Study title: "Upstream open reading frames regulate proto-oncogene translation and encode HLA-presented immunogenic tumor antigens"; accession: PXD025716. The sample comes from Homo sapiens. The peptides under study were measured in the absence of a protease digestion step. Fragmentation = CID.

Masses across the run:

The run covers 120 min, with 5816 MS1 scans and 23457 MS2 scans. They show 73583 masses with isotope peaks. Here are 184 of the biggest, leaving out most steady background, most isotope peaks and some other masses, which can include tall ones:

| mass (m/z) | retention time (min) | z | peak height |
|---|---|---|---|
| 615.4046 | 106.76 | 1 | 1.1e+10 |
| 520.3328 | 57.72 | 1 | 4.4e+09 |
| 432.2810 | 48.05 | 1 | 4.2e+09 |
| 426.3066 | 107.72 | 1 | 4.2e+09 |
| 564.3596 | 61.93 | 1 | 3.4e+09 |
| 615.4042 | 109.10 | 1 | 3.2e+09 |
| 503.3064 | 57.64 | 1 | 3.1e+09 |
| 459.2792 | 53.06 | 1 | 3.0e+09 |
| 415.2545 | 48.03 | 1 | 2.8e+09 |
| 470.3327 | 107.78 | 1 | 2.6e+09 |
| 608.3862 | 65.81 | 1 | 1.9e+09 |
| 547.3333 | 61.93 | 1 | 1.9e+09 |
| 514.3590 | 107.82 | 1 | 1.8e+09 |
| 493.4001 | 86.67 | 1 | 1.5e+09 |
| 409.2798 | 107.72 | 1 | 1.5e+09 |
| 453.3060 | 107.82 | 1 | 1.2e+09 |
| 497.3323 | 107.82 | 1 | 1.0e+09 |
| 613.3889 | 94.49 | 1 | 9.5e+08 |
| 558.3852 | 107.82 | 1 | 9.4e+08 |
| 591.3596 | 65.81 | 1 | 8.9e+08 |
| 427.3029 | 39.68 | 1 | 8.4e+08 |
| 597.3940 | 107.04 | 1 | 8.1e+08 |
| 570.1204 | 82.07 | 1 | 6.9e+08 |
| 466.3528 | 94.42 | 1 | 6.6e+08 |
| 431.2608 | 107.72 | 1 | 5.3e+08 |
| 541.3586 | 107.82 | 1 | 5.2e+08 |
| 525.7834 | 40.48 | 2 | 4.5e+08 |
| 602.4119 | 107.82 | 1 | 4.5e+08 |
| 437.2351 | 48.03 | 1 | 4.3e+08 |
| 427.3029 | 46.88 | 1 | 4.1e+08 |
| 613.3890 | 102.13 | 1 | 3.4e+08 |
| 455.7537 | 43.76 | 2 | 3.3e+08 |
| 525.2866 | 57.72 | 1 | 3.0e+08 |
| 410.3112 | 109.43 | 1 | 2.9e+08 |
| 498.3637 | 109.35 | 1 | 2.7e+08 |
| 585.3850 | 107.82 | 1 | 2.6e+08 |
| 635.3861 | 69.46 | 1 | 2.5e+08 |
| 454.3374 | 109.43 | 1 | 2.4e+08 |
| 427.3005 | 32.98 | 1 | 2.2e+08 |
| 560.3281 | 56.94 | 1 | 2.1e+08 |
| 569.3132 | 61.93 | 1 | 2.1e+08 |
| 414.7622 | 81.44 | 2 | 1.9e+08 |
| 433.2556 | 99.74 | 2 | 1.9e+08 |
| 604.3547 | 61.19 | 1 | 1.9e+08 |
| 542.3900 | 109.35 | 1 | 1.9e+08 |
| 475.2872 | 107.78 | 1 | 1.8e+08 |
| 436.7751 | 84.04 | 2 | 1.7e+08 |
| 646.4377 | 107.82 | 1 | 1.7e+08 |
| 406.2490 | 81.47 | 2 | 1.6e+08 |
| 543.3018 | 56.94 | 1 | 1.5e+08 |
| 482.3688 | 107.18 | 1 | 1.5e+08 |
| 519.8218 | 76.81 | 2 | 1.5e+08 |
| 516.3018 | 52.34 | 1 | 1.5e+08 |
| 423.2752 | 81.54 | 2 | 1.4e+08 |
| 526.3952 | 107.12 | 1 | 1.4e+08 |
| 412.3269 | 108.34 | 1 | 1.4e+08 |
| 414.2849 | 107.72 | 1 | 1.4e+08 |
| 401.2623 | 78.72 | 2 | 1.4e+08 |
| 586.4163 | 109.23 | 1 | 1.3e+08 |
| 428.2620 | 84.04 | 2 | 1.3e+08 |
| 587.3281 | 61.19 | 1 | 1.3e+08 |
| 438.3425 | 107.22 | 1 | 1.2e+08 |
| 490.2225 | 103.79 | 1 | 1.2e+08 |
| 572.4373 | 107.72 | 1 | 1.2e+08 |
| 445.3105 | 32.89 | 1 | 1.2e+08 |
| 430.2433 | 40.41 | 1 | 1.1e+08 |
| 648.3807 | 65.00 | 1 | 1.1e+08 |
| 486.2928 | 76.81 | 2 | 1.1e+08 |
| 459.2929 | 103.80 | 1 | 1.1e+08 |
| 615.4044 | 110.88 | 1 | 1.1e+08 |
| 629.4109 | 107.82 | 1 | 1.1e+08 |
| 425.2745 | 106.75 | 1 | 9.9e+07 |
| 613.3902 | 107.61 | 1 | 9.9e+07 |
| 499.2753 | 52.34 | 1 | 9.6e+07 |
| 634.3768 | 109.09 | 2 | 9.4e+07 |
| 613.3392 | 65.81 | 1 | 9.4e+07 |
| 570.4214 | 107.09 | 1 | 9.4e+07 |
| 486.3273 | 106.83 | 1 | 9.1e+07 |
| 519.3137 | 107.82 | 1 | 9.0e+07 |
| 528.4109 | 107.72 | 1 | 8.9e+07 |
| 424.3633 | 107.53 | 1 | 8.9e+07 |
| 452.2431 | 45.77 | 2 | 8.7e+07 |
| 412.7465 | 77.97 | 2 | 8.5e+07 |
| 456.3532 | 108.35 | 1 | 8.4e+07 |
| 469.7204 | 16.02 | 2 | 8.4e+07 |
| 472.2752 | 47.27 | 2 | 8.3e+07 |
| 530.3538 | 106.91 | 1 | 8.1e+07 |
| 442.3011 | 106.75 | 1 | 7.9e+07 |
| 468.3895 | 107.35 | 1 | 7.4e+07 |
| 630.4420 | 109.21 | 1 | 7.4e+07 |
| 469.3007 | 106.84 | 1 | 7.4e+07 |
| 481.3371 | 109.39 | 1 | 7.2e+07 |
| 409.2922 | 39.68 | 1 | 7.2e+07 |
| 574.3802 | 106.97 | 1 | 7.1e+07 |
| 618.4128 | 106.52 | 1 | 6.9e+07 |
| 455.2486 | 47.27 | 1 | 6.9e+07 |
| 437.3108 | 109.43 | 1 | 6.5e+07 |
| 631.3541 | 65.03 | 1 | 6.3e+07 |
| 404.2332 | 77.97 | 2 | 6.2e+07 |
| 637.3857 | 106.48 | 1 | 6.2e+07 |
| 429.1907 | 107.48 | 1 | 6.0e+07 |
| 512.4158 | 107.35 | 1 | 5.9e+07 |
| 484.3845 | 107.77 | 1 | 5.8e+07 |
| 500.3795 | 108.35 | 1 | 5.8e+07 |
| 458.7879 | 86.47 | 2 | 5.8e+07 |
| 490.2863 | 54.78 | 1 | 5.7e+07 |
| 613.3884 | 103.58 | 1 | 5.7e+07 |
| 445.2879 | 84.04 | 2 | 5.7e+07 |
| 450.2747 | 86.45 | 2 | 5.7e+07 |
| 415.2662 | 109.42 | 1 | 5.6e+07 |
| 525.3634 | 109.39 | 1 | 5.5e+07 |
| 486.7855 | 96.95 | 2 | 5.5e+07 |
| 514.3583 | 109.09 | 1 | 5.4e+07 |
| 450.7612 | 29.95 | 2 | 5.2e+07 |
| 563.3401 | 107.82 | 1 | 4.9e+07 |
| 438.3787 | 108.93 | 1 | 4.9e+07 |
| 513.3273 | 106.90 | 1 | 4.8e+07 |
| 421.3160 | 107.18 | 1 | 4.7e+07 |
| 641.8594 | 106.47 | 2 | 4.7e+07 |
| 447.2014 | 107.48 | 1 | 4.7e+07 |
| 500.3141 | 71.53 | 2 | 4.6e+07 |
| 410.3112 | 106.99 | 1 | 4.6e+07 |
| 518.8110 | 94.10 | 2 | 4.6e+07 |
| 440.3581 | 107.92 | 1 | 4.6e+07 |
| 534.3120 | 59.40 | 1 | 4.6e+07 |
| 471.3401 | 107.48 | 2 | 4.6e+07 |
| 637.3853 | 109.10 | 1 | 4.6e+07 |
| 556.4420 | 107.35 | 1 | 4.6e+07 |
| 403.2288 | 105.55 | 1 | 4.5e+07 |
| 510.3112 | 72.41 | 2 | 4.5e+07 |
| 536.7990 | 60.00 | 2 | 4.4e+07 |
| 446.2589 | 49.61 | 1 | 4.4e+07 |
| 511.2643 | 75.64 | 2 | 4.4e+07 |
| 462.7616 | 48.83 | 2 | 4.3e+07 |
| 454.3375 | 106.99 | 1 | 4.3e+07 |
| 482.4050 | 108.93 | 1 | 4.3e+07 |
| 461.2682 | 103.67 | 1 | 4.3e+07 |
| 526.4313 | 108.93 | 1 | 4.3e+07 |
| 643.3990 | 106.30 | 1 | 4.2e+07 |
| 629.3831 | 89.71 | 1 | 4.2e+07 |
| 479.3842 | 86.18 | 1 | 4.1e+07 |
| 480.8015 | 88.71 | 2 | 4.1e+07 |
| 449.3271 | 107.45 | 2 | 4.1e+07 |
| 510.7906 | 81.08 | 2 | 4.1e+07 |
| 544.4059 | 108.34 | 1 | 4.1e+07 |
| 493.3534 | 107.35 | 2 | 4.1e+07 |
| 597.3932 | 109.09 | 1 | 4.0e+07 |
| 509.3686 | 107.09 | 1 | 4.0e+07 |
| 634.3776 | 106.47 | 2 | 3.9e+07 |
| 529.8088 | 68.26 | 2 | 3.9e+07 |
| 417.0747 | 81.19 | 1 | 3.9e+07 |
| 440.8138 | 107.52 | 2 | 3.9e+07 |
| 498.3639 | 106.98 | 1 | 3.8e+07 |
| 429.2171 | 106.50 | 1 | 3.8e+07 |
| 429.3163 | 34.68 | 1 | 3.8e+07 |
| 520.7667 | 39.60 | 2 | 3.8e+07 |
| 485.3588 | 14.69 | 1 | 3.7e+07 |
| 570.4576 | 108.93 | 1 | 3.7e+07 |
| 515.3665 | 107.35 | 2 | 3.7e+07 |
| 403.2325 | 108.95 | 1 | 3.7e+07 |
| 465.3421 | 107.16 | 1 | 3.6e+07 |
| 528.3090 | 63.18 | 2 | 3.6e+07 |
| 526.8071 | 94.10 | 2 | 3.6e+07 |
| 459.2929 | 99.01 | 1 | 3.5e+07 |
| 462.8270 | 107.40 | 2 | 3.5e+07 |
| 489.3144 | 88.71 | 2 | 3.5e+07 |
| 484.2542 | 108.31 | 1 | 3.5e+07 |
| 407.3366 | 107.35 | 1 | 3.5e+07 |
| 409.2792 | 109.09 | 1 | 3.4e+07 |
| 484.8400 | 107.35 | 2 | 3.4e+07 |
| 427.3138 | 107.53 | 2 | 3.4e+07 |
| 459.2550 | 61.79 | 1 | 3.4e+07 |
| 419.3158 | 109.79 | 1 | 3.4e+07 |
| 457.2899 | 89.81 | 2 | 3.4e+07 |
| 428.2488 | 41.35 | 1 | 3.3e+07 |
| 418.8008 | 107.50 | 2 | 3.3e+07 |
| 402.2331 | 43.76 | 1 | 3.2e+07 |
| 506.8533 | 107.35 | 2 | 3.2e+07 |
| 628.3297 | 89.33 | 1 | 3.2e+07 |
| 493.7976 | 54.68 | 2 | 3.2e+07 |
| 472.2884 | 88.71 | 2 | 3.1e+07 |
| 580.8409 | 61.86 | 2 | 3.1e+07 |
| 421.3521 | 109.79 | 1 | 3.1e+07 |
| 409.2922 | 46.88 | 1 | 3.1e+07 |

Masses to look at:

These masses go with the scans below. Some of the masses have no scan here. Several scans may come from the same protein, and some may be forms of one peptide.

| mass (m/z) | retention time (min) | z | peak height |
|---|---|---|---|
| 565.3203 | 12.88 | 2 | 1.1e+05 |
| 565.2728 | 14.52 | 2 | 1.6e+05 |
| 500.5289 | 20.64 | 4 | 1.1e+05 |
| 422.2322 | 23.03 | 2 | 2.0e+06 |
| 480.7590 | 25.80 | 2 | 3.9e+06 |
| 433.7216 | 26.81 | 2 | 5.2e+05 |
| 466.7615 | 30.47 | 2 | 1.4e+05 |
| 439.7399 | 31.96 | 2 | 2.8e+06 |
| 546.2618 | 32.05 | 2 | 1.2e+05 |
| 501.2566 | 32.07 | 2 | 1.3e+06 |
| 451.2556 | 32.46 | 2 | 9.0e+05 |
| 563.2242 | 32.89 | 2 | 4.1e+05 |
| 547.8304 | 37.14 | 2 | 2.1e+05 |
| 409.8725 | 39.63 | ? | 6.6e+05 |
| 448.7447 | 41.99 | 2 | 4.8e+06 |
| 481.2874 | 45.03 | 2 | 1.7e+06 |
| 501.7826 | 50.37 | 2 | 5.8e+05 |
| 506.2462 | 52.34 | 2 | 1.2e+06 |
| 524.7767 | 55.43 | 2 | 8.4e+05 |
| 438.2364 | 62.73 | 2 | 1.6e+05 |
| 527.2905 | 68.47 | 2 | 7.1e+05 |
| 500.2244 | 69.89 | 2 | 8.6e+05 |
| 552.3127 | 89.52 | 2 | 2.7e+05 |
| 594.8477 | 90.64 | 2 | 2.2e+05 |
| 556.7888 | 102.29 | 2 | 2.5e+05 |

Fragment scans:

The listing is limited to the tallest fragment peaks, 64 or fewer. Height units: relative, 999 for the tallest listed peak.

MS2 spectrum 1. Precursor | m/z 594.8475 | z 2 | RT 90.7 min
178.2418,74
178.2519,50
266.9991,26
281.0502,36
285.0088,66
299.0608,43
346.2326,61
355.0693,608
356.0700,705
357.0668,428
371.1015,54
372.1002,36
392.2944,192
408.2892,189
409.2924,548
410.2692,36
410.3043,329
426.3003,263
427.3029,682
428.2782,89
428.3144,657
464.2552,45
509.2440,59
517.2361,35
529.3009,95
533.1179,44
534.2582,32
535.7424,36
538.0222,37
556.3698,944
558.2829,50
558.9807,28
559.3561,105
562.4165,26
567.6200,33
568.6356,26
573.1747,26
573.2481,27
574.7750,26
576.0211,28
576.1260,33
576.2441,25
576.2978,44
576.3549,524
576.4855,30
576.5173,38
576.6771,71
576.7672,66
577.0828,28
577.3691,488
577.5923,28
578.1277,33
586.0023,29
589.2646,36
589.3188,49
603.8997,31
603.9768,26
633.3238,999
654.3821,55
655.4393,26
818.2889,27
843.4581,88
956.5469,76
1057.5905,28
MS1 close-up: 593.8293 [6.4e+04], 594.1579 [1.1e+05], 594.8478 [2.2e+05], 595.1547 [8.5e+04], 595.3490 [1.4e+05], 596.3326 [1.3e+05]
Peptide: YLQEVPILTL
How sure: very strong, 99%
Alternative assignments: -
Fragment matches: 346.2326: y3, 534.2582: b4, 556.3698: y5, 633.3238: b5, 655.4393: y6, 843.4581: b7, 956.5469: b8, 1057.5905: b9

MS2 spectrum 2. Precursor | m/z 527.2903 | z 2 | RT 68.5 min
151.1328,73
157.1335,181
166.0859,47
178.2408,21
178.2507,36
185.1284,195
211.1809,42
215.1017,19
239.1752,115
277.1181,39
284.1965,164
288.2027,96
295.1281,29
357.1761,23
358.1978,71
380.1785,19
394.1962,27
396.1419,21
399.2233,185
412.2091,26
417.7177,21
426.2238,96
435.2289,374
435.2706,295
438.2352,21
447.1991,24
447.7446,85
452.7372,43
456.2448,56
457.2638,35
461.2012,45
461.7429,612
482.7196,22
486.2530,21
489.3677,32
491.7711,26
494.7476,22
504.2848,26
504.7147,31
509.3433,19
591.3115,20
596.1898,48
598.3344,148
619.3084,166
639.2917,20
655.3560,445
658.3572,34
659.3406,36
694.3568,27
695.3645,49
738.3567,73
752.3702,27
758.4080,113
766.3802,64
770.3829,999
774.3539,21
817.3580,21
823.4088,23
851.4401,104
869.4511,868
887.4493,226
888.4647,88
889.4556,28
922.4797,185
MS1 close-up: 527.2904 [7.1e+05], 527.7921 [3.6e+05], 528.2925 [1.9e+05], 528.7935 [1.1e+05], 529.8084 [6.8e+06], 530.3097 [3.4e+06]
Peptide: ALVDGYFRL
How sure: very strong, 99%
Alternative assignments: -
Fragment matches: 157.1335: a2, 185.1284: b2, 215.1017: internal-VD, 284.1965: b3, 288.2027: y2, 399.2233: b4, 426.2238: y7-H2O(2+), 435.2289: y7(2+), 435.2706: y3, 438.2352: b5-H2O, 452.7372: b8-H2O(2+), 456.2448: b5, 461.7429: b8(2+), 491.7711: y8(2+), 591.3115: a6, 598.3344: y4, 619.3084: b6, 655.3560: y5, 752.3702: y6-H2O, 766.3802: b7, 770.3829: y6, 851.4401: y7-H2O, 869.4511: y7, 922.4797: b8

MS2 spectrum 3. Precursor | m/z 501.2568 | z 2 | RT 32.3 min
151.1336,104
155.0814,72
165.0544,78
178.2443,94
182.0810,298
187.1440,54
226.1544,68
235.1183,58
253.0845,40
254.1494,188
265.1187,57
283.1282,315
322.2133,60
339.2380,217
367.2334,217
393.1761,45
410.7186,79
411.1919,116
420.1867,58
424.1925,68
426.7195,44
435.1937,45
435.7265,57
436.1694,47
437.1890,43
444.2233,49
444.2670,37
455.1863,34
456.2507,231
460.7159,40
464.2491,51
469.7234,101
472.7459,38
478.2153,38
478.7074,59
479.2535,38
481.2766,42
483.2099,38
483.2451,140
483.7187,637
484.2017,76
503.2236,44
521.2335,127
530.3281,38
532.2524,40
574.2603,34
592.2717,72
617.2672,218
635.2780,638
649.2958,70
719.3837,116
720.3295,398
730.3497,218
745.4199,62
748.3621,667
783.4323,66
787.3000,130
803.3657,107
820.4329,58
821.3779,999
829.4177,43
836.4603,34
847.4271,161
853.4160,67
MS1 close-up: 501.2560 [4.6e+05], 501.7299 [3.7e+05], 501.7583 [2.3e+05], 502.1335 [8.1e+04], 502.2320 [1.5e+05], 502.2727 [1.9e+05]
Peptide: GPVLNTHTY
How sure: very strong, 99%
Alternative assignments: -
Fragment matches: 155.0814: b2, 182.0810: y1, 226.1544: a3, 254.1494: b3, 265.1187: y2-H2O, 283.1282: y2, 339.2380: a4, 367.2334: b4, 410.7186: b8(2+), 420.1867: y3, 464.2491: b5-NH3, 472.7459: y8(2+), 481.2766: b5, 503.2236: y4-H2O, 521.2335: y4, 617.2672: y5-H2O, 635.2780: y5, 719.3837: b7, 730.3497: y6-H2O, 748.3621: y6, 820.4329: b8, 829.4177: y7-H2O, 847.4271: y7

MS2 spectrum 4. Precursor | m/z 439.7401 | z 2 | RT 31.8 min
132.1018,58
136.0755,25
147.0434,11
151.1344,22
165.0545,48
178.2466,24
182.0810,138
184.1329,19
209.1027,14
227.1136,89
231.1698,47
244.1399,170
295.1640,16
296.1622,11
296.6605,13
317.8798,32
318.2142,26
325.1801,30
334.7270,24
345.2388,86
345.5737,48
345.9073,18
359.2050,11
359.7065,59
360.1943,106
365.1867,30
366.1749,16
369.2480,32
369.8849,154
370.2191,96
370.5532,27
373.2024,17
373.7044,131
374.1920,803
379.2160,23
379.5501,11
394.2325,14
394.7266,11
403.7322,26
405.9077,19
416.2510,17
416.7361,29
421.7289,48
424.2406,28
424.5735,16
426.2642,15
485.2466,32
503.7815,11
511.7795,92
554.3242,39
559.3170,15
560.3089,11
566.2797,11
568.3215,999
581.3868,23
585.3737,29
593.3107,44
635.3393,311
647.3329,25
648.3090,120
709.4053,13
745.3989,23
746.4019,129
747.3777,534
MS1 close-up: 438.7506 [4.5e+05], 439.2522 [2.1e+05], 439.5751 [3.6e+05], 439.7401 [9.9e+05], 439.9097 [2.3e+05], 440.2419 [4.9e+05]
Peptide: SRPGSYVL
How sure: very strong, 98%
Alternative assignments: -
Fragment matches: 132.1018: y1, 136.0755: immonium Y, 227.1136: b2-NH3, 231.1698: y2, 244.1399: b2, 365.1867: b7-H2O(2+), 374.1920: b7(2+), 394.2325: y3, 485.2466: b5, 635.3393: y6, 648.3090: b6, 747.3777: b7

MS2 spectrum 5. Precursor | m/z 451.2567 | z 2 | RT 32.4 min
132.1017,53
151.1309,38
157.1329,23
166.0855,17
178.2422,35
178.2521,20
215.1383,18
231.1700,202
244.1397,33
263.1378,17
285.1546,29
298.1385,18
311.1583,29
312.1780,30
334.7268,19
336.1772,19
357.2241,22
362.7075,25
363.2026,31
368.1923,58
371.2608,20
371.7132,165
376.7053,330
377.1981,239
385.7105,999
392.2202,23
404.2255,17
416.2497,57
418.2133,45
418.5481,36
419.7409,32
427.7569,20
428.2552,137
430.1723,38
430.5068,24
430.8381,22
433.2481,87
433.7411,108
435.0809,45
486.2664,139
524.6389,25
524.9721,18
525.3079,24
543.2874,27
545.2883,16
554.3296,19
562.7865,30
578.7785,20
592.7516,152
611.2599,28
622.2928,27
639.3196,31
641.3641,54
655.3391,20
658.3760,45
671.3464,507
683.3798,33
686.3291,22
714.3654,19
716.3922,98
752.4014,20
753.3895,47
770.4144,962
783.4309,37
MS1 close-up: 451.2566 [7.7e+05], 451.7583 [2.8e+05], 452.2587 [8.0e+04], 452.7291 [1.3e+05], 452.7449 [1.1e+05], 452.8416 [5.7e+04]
Peptide: SRLEGQVL
How sure: very strong, 99%
Alternative assignments: -
Fragment matches: 132.1017: y1, 231.1700: y2, 244.1397: b2, 285.1546: internal-GQV, 336.1772: b6(2+), 357.2241: b3, 376.7053: b7-H2O(2+), 377.1981: b7-NH3(2+), 385.7105: b7(2+), 416.2497: y4, 486.2664: b4, 543.2874: b5, 545.2883: y5, 658.3760: y6, 671.3464: b6, 752.4014: b7-H2O, 753.3895: b7-NH3, 770.4144: b7

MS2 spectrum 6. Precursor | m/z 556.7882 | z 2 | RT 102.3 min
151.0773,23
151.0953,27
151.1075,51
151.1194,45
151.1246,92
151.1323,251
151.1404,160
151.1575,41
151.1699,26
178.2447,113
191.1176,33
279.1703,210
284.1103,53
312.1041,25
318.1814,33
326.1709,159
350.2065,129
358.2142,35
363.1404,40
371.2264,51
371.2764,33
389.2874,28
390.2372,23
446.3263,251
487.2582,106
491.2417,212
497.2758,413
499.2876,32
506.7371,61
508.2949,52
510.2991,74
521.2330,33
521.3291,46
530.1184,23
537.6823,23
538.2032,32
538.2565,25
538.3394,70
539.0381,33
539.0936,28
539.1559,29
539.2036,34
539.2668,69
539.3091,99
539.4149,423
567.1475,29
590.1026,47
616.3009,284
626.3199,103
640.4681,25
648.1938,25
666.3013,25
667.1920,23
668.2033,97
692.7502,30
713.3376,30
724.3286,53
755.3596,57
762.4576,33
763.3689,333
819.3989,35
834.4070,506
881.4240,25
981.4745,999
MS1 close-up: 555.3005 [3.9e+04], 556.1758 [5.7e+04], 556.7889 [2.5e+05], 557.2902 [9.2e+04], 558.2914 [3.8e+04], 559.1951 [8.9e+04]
Peptide: LLMEEFAFL
How sure: very strong, 99%
Alternative assignments: -
Fragment matches: 279.1703: y2, 350.2065: y3, 358.2142: b3, 487.2582: b4, 497.2758: y4, 616.3009: b5, 626.3199: y5, 755.3596: y6, 763.3689: b6, 834.4070: b7, 981.4745: b8

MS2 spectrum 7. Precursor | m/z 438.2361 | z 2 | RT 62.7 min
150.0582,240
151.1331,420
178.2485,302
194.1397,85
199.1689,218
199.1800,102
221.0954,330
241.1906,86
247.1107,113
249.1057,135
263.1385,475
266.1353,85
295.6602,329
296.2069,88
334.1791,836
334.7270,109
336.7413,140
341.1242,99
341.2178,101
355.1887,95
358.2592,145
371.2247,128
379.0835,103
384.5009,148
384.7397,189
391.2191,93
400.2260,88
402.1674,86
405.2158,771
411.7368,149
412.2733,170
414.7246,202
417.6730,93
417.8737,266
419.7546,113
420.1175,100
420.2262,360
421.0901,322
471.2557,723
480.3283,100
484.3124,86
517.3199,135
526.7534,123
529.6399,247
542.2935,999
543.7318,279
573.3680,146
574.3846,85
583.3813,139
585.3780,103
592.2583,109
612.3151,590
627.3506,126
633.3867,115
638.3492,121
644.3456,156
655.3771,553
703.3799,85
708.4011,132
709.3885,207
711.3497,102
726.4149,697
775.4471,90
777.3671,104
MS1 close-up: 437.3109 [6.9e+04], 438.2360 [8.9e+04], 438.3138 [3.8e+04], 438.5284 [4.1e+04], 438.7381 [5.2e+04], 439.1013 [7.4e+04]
Peptide: TANALALAM
How sure: very strong, 99%
Alternative assignments: -
Fragment matches: 150.0582: y1, 221.0954: y2, 334.1791: y3, 405.2158: y4, 471.2557: b5, 542.2935: b6, 638.3492: b7-NH3, 655.3771: b7, 703.3799: y7, 708.4011: b8-H2O, 709.3885: b8-NH3, 726.4149: b8

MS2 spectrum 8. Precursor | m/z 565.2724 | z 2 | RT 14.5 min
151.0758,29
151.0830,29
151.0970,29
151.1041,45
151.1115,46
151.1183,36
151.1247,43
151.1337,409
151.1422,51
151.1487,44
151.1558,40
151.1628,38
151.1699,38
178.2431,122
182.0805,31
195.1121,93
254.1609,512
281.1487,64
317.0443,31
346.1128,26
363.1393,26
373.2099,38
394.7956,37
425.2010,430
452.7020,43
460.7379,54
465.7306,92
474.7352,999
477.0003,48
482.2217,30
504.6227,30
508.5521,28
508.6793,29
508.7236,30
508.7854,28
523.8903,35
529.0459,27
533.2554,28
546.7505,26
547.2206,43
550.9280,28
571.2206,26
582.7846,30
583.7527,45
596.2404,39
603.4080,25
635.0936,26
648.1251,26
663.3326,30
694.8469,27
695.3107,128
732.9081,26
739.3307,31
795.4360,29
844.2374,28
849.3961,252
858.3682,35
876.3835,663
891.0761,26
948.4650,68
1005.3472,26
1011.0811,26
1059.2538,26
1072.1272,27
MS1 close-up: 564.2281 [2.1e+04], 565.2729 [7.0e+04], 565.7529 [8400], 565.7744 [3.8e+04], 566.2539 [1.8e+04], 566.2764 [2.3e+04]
Peptide: RPHSANGEVY
How sure: very strong, 99%
Alternative assignments: -
Fragment matches: 182.0805: y1, 254.1609: b2, 281.1487: y2, 373.2099: b3-H2O, 425.2010: b8(2+), 465.7306: b9-H2O(2+), 474.7352: b9(2+), 663.3326: b6, 739.3307: y7, 849.3961: b8, 858.3682: y8-H2O, 876.3835: y8, 948.4650: b9

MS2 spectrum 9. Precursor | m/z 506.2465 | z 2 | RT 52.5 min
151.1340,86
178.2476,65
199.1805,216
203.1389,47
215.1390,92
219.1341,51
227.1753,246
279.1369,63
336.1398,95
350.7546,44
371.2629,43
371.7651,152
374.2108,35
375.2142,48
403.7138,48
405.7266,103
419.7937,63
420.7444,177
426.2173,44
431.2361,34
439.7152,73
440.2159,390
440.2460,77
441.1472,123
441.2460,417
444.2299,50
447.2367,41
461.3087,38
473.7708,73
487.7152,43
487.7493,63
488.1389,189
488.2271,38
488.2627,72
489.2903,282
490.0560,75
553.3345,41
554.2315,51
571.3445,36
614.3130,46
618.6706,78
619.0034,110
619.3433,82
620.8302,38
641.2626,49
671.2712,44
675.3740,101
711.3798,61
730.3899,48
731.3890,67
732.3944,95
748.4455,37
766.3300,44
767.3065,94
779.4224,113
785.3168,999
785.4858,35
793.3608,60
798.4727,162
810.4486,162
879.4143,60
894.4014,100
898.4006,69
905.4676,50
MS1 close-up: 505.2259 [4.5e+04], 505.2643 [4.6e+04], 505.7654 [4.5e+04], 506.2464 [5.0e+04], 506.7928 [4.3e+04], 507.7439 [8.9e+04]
Peptide: LLGSSALTCM[Oxidation]
How sure: moderate, 75%
Alternative assignments: LLGSSLATCM[Oxidation] - very weak, 15%
Fragment matches for the leading candidate: 199.1805: a2, 227.1753: b2, 440.2460: b5-H2O, 554.2315: y5, 641.2626: y6, 767.3065: y8-H2O, 785.3168: y8, 898.4006: y9

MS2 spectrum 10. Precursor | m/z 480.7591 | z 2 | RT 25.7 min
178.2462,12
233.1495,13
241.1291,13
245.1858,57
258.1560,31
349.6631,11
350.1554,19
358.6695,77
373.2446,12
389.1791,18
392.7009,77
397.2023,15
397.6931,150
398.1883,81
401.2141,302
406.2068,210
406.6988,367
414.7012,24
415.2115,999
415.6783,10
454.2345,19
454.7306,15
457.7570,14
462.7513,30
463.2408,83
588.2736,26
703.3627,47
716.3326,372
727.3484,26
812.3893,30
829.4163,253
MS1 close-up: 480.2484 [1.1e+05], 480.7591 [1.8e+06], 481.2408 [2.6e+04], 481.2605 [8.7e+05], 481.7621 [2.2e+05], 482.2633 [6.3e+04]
Peptide: TRTDNQIL
How sure: very strong, 99%
Alternative assignments: -
Fragment matches: 241.1291: b2-NH3, 245.1858: y2, 258.1560: b2, 349.6631: b6-H2O(2+), 350.1554: b6-NH3(2+), 358.6695: b6(2+), 373.2446: y3, 406.2068: b7-H2O(2+), 406.6988: b7-NH3(2+), 415.2115: b7(2+), 588.2736: b5, 703.3627: y6, 716.3326: b6, 812.3893: b7-NH3, 829.4163: b7

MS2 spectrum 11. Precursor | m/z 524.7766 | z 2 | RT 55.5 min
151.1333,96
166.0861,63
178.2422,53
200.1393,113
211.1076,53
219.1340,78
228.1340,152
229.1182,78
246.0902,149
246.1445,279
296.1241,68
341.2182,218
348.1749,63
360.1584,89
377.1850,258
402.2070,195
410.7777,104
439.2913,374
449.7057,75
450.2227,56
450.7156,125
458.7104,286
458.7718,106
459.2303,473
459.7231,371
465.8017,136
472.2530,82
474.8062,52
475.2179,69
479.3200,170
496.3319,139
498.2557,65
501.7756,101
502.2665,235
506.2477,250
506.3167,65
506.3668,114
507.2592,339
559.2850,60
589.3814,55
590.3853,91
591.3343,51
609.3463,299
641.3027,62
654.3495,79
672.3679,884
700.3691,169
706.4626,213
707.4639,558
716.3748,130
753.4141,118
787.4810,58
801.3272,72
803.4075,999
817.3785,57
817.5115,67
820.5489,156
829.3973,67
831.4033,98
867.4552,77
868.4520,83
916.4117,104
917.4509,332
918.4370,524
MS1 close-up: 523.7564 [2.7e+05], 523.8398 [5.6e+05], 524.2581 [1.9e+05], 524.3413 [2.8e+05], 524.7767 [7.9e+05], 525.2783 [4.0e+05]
Peptide: RLSDSIMNL
How sure: very strong, 99%
Alternative assignments: -
Fragment matches: 228.1340: y2-H2O, 229.1182: y2-NH3, 246.1445: y2, 360.1584: y3-NH3, 377.1850: y3, 402.2070: b7(2+), 450.2227: b8-H2O(2+), 450.7156: b8-NH3(2+), 459.2303: b8(2+), 472.2530: b4, 559.2850: b5, 672.3679: b6, 803.4075: b7, 917.4509: b8

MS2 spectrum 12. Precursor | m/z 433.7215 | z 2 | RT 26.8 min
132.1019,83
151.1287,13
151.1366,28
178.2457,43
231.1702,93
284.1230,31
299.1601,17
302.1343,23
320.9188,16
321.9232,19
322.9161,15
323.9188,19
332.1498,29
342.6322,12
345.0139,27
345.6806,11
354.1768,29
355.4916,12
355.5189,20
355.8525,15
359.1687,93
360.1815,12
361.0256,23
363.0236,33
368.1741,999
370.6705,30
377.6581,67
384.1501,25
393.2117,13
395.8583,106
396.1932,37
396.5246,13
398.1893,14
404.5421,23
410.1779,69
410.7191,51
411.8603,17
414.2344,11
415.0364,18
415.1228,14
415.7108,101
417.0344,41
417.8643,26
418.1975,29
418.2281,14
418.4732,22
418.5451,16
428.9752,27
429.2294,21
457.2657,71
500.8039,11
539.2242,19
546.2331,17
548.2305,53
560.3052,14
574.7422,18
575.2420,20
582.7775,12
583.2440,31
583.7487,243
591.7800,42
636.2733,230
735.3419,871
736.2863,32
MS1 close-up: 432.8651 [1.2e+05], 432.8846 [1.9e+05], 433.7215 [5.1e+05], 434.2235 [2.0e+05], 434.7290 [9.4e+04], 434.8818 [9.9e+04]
Peptide: NHSAPEVL
How sure: strong, 85%
Alternative assignments: -
Fragment matches: 132.1019: y1, 231.1702: y2, 359.1687: b7-H2O(2+), 368.1741: b7(2+), 410.1779: b4, 457.2657: y4, 636.2733: b6, 735.3419: b7

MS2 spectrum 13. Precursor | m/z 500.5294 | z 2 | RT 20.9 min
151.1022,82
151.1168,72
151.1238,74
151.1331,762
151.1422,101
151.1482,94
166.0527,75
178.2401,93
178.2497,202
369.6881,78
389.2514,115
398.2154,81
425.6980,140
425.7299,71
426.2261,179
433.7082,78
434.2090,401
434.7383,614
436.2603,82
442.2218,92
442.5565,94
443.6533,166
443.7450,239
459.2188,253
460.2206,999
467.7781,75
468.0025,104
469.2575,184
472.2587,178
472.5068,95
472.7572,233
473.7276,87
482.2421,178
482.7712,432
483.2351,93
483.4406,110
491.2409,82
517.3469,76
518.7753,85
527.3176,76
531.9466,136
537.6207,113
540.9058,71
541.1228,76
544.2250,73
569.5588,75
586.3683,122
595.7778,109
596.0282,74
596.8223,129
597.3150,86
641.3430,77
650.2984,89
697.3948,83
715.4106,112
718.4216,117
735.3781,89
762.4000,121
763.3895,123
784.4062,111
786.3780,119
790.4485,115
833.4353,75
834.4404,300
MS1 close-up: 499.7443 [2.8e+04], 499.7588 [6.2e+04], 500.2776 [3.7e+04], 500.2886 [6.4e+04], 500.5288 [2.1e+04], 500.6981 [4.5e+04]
Peptide: unknown

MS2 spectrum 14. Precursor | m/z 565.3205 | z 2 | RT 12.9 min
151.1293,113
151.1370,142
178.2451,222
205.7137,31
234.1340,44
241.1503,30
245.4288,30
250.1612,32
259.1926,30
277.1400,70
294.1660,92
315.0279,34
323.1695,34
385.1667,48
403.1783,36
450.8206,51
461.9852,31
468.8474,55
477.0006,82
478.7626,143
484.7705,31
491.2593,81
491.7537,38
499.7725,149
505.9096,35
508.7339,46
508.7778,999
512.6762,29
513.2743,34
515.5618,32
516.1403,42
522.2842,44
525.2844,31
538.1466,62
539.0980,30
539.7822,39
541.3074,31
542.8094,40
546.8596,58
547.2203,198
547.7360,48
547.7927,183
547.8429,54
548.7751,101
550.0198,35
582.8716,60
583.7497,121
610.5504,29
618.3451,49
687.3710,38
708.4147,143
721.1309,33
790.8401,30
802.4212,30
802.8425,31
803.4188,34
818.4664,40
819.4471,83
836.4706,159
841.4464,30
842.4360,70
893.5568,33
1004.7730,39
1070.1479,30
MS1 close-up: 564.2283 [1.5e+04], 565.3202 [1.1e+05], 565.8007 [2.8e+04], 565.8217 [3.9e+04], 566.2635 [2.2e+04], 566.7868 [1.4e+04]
Peptide: HRQPVSHRL
How sure: very strong, 99%
Alternative assignments: -
Fragment matches: 277.1400: b2-NH3, 294.1660: b2, 491.2593: b8-NH3(2+), 499.7725: b8(2+), 618.3451: b5, 687.3710: b6-H2O, 708.4147: y6, 818.4664: y7-H2O, 819.4471: y7-NH3, 836.4706: y7, 842.4360: b7

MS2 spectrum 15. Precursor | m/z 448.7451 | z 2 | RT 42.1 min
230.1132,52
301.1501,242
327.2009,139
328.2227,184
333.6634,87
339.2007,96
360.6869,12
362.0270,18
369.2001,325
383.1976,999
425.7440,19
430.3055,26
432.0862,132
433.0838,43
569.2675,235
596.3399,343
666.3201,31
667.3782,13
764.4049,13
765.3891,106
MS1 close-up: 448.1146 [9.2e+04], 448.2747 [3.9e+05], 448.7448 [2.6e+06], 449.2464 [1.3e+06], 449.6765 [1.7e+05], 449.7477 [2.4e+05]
Peptide: TQAPGNPVL
How sure: strong, 95%
Alternative assignments: -
Fragment matches: 230.1132: b2, 301.1501: b3, 328.2227: y3, 569.2675: b6, 596.3399: y6, 666.3201: b7, 667.3782: y7, 765.3891: b8

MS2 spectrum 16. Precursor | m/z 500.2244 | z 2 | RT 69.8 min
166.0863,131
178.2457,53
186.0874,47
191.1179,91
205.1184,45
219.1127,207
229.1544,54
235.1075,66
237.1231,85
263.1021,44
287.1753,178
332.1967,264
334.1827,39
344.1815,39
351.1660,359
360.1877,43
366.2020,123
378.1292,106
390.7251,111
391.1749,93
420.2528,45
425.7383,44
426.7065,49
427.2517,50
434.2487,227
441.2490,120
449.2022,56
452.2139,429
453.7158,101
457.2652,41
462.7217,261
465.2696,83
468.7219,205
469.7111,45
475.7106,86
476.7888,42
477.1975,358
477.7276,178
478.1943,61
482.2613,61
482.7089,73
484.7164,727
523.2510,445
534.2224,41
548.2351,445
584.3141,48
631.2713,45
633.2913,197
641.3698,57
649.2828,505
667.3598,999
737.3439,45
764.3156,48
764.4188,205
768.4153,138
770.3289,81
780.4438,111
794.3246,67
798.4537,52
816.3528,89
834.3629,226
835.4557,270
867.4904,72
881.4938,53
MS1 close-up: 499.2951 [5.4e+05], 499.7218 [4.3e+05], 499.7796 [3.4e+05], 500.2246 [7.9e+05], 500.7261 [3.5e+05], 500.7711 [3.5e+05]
Peptide: DFDVATGQF
How sure: very strong, 99%
Alternative assignments: -
Fragment matches: 166.0863: y1, 235.1075: a2, 263.1021: b2, 351.1660: y3, 378.1292: b3, 449.2022: a4, 452.2139: y4, 477.1975: b4, 523.2510: y5, 548.2351: b5, 631.2713: b6-H2O, 649.2828: b6, 737.3439: y7, 816.3528: b8-H2O, 834.3629: b8

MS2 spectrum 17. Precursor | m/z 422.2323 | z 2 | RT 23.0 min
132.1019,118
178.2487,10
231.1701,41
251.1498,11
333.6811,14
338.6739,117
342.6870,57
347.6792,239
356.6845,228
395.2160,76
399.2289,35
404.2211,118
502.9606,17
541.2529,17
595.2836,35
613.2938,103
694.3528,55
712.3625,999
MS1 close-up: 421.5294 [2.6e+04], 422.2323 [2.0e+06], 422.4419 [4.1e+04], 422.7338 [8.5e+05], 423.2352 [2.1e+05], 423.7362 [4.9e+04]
Peptide: IHSSSTVL
How sure: strong, 90%
Alternative assignments: -
Fragment matches: 132.1019: y1, 231.1701: y2, 251.1498: b2, 347.6792: b7-H2O(2+), 356.6845: b7(2+), 595.2836: b6-H2O, 613.2938: b6, 694.3528: b7-H2O, 712.3625: b7

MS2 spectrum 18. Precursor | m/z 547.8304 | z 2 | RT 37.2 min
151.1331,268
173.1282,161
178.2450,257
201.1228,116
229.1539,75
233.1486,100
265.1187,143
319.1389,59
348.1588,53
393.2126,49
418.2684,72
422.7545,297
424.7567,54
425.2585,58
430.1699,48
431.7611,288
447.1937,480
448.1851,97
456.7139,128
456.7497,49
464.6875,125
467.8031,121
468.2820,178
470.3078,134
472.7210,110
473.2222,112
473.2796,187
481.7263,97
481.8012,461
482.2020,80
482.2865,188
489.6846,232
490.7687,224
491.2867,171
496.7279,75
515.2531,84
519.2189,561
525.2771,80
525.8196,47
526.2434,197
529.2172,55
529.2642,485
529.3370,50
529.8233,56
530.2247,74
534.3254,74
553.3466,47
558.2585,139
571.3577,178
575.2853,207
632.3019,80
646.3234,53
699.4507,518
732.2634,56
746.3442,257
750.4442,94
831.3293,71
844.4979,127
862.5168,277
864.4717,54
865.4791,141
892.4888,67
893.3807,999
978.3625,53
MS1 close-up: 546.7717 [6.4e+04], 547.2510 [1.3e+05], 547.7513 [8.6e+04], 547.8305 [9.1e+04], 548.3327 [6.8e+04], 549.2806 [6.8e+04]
Peptide: SRILTKYTL
How sure: very strong, 99%
Alternative assignments: -
Fragment matches: 233.1486: y2, 393.2126: internal-TKY, 422.7545: b7-H2O(2+), 431.7611: b7(2+), 470.3078: b4, 473.2796: b8-H2O(2+), 482.2865: b8(2+), 553.3466: b5-H2O, 571.3577: b5, 699.4507: b6, 844.4979: b7-H2O, 862.5168: b7

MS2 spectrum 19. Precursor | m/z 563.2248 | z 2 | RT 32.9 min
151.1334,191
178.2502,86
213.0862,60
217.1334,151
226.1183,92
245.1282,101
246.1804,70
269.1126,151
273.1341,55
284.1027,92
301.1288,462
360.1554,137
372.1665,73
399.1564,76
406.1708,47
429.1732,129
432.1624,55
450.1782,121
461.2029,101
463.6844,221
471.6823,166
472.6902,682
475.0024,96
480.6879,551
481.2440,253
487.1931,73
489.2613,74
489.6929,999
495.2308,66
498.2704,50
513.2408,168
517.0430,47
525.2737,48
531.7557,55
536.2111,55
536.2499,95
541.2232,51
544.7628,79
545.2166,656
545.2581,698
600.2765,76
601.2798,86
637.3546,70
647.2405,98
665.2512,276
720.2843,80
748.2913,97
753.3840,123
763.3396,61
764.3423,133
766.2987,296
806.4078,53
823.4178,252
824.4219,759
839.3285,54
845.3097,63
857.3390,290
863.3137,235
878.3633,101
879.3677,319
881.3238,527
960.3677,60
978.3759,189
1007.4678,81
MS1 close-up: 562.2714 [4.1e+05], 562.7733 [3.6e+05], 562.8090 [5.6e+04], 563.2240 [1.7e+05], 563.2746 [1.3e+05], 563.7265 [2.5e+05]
Peptide: FPDTGSDHSY
How sure: strong, 90%
Alternative assignments: -
Fragment matches: 213.0862: internal-PD, 217.1334: a2, 245.1282: b2, 269.1126: y2, 360.1554: b3, 406.1708: y3, 429.1732: b8(2+), 432.1624: y8-H2O(2+), 461.2029: b4, 463.6844: b9-H2O(2+), 472.6902: b9(2+), 480.6879: y9-H2O(2+), 489.6929: y9(2+), 647.2405: y6-H2O, 665.2512: y6, 720.2843: b7, 748.2913: y7-H2O, 766.2987: y7, 839.3285: b8-H2O, 857.3390: b8, 863.3137: y8-H2O, 881.3238: y8, 960.3677: y9-H2O, 978.3759: y9

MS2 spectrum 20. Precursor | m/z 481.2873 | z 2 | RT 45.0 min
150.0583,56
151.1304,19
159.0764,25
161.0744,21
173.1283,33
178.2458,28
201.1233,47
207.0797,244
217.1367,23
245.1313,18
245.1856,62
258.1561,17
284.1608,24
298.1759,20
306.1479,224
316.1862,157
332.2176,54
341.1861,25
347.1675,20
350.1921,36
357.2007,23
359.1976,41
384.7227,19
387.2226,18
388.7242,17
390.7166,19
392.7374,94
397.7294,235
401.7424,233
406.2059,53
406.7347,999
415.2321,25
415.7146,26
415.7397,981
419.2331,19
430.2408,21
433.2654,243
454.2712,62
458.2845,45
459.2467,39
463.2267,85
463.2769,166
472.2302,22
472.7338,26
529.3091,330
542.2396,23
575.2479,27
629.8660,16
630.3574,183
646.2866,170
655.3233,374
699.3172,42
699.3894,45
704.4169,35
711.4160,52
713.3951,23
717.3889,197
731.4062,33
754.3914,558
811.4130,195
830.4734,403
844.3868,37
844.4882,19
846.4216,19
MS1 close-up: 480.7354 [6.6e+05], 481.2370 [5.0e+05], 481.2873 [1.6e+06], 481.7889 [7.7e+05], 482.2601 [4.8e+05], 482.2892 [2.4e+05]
Peptide: TRTAVTSLL
How sure: very strong, 99%
Alternative assignments: -
Fragment matches: 173.1283: internal-VT-CO, 201.1233: internal-VT, 245.1856: y2, 258.1561: b2, 332.2176: y3, 350.1921: b7-H2O(2+), 406.7347: b8-H2O(2+), 415.7397: b8(2+), 430.2408: b4, 433.2654: y4, 529.3091: b5, 630.3574: b6, 704.4169: y7, 717.3889: b7, 830.4734: b8
Probable second peptide in the scan: THMTAIVGM, charge 2, m/z 480.74; its peaks: 150.0583: y1, 207.0797: y2, 306.1479: y3, 419.2331: y4, 542.2396: b5, 655.3233: b6, 754.3914: b7, 811.4130: b8

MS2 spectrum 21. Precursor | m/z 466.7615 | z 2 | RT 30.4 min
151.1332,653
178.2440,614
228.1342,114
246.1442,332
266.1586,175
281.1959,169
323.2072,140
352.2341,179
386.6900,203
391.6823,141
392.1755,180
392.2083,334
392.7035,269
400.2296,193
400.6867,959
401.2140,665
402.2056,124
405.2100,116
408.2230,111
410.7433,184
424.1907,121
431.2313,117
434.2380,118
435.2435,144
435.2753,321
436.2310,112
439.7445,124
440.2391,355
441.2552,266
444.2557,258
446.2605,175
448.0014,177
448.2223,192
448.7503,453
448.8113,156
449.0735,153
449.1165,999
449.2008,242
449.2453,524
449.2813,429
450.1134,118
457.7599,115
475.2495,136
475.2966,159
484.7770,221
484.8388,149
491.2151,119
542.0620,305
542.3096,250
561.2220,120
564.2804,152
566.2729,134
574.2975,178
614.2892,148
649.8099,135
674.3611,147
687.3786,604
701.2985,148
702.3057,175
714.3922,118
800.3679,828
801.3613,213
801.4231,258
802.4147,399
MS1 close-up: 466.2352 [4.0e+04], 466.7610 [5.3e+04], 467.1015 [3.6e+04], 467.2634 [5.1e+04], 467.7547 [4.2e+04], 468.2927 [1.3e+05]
Peptide: TRAASSLNL
How sure: very strong, 98%
Alternative assignments: -
Fragment matches: 228.1342: y2-H2O, 246.1442: y2, 392.2083: b8-H2O(2+), 392.7035: b8-NH3(2+), 400.2296: b4, 401.2140: b8(2+), 446.2605: y4, 457.7599: prec-H2O(2+), 574.2975: b6, 687.3786: b7, 801.4231: b8

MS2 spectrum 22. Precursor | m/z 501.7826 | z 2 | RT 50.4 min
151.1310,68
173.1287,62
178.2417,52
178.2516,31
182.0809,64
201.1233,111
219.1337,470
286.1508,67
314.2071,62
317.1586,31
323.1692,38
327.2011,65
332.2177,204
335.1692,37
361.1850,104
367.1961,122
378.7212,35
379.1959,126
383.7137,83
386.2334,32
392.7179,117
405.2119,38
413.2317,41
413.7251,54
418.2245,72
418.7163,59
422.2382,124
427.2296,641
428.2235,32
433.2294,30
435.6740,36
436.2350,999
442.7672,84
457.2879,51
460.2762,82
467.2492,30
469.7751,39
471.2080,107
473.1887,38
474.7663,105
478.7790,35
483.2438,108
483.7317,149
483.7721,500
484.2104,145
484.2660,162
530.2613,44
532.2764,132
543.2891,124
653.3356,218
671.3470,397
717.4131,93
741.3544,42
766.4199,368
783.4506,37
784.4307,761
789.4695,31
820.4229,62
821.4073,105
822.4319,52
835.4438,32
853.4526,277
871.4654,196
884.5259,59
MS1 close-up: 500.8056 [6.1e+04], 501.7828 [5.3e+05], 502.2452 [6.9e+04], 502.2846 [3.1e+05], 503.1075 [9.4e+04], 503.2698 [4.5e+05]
Peptide: ERSGLQLSL
How sure: very strong, 99%
Alternative assignments: -
Fragment matches: 201.1233: y2-H2O, 219.1337: y2, 286.1508: b2, 314.2071: y3-H2O, 332.2177: y3, 383.7137: b7-H2O(2+), 392.7179: b7(2+), 427.2296: b8-H2O(2+), 436.2350: b8(2+), 460.2762: y4, 543.2891: b5, 653.3356: b6-H2O, 671.3470: b6, 717.4131: y7, 766.4199: b7-H2O, 784.4307: b7, 853.4526: b8-H2O, 871.4654: b8

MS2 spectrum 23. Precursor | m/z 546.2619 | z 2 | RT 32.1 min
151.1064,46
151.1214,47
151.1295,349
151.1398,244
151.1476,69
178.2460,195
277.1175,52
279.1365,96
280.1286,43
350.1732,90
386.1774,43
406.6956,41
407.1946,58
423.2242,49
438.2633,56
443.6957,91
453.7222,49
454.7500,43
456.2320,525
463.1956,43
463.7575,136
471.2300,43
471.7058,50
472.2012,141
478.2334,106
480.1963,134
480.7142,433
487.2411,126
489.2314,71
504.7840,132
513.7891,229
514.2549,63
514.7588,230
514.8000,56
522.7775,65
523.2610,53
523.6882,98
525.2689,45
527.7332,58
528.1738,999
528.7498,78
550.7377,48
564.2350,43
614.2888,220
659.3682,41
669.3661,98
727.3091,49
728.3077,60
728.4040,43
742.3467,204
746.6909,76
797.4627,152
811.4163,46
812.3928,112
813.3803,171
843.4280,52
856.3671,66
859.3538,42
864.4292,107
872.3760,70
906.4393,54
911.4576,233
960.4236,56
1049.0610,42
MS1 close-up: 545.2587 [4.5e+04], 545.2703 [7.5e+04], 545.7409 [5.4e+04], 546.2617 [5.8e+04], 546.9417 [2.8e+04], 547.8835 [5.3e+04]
Peptide: NRDEVQAM[Oxidation]I
How sure: very strong, 98%
Alternative assignments: -
Fragment matches: 279.1365: y2, 350.1732: y3, 386.1774: b3, 407.1946: b7(2+), 471.7058: b8-H2O(2+), 472.2012: b8-NH3(2+), 478.2334: y4, 480.7142: b8(2+), 614.2888: b5, 742.3467: b6, 813.3803: b7, 960.4236: b8

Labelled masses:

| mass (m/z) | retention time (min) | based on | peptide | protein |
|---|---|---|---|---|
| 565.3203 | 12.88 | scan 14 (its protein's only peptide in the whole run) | HRQPVSHRL | PARP9 (rests on one peptide) |
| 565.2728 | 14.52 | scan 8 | RPHSANGEVY | NRIP1 |
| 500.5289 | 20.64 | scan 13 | unassigned | - |
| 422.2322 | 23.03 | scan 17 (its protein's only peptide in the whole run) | IHSSSTVL | SP3 (rests on one peptide) |
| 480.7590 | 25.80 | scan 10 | TRTDNQIL | JAK3 |
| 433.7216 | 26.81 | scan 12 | NHSAPEVL | NRIP1 |
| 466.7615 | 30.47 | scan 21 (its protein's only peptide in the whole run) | TRAASSLNL | MAP4K4 (rests on one peptide) |
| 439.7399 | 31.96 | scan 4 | SRPGSYVL | JAK3 |
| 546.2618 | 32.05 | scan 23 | NRDEVQAM[Oxidation]I | C1QTNF4 |
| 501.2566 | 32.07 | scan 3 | GPVLNTHTY | NRIP1 |
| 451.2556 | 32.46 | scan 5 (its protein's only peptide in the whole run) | SRLEGQVL | LRRFIP2 (rests on one peptide) |
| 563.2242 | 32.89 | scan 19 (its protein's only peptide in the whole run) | FPDTGSDHSY | THAP11 (rests on one peptide) |
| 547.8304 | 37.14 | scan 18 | SRILTKYTL | NOL11 |
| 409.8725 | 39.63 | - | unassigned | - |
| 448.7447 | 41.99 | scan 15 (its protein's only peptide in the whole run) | TQAPGNPVL | U2AF2 (rests on one peptide) |
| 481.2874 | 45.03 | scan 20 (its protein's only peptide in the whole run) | TRTAVTSLL | MRPL27 (rests on one peptide) |
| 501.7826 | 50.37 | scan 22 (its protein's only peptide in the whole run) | ERSGLQLSL | SP100 (rests on one peptide) |
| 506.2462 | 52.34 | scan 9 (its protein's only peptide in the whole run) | LLGSSALTCM[Oxidation] (uncertain) | CSMD1, if the peptide is right (rests on one peptide) |
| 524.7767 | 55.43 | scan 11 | RLSDSIMNL | NRIP1 |
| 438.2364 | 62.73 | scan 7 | TANALALAM | PSMB6 |
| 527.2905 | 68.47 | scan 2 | ALVDGYFRL | JAK3 |
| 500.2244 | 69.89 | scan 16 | DFDVATGQF | C1QTNF4 |
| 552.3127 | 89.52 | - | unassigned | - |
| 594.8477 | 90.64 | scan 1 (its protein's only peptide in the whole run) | YLQEVPILTL | DCK (rests on one peptide) |
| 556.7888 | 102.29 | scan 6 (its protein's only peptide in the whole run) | LLMEEFAFL | BLVRA (rests on one peptide) |

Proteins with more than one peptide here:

- Scans 2, 4 and 10: 3 peptides of Tyrosine-protein kinase JAK3 (JAK3, P52333). These scans cover residues 321-328, 343-351 and 394-401 of its 1124 residues.
- Scans 3, 8, 11 and 12: 4 peptides of Nuclear receptor-interacting protein 1 (NRIP1, P48552). These scans cover residues 65-73, 100-108, 883-890 and 1135-1144 of its 1158 residues.
- Scans 16 and 23: 2 peptides of Complement C1q tumor necrosis factor-related protein 4 (C1QTNF4, Q9BXJ3). These scans cover residues 60-68 and 250-258 of its 329 residues.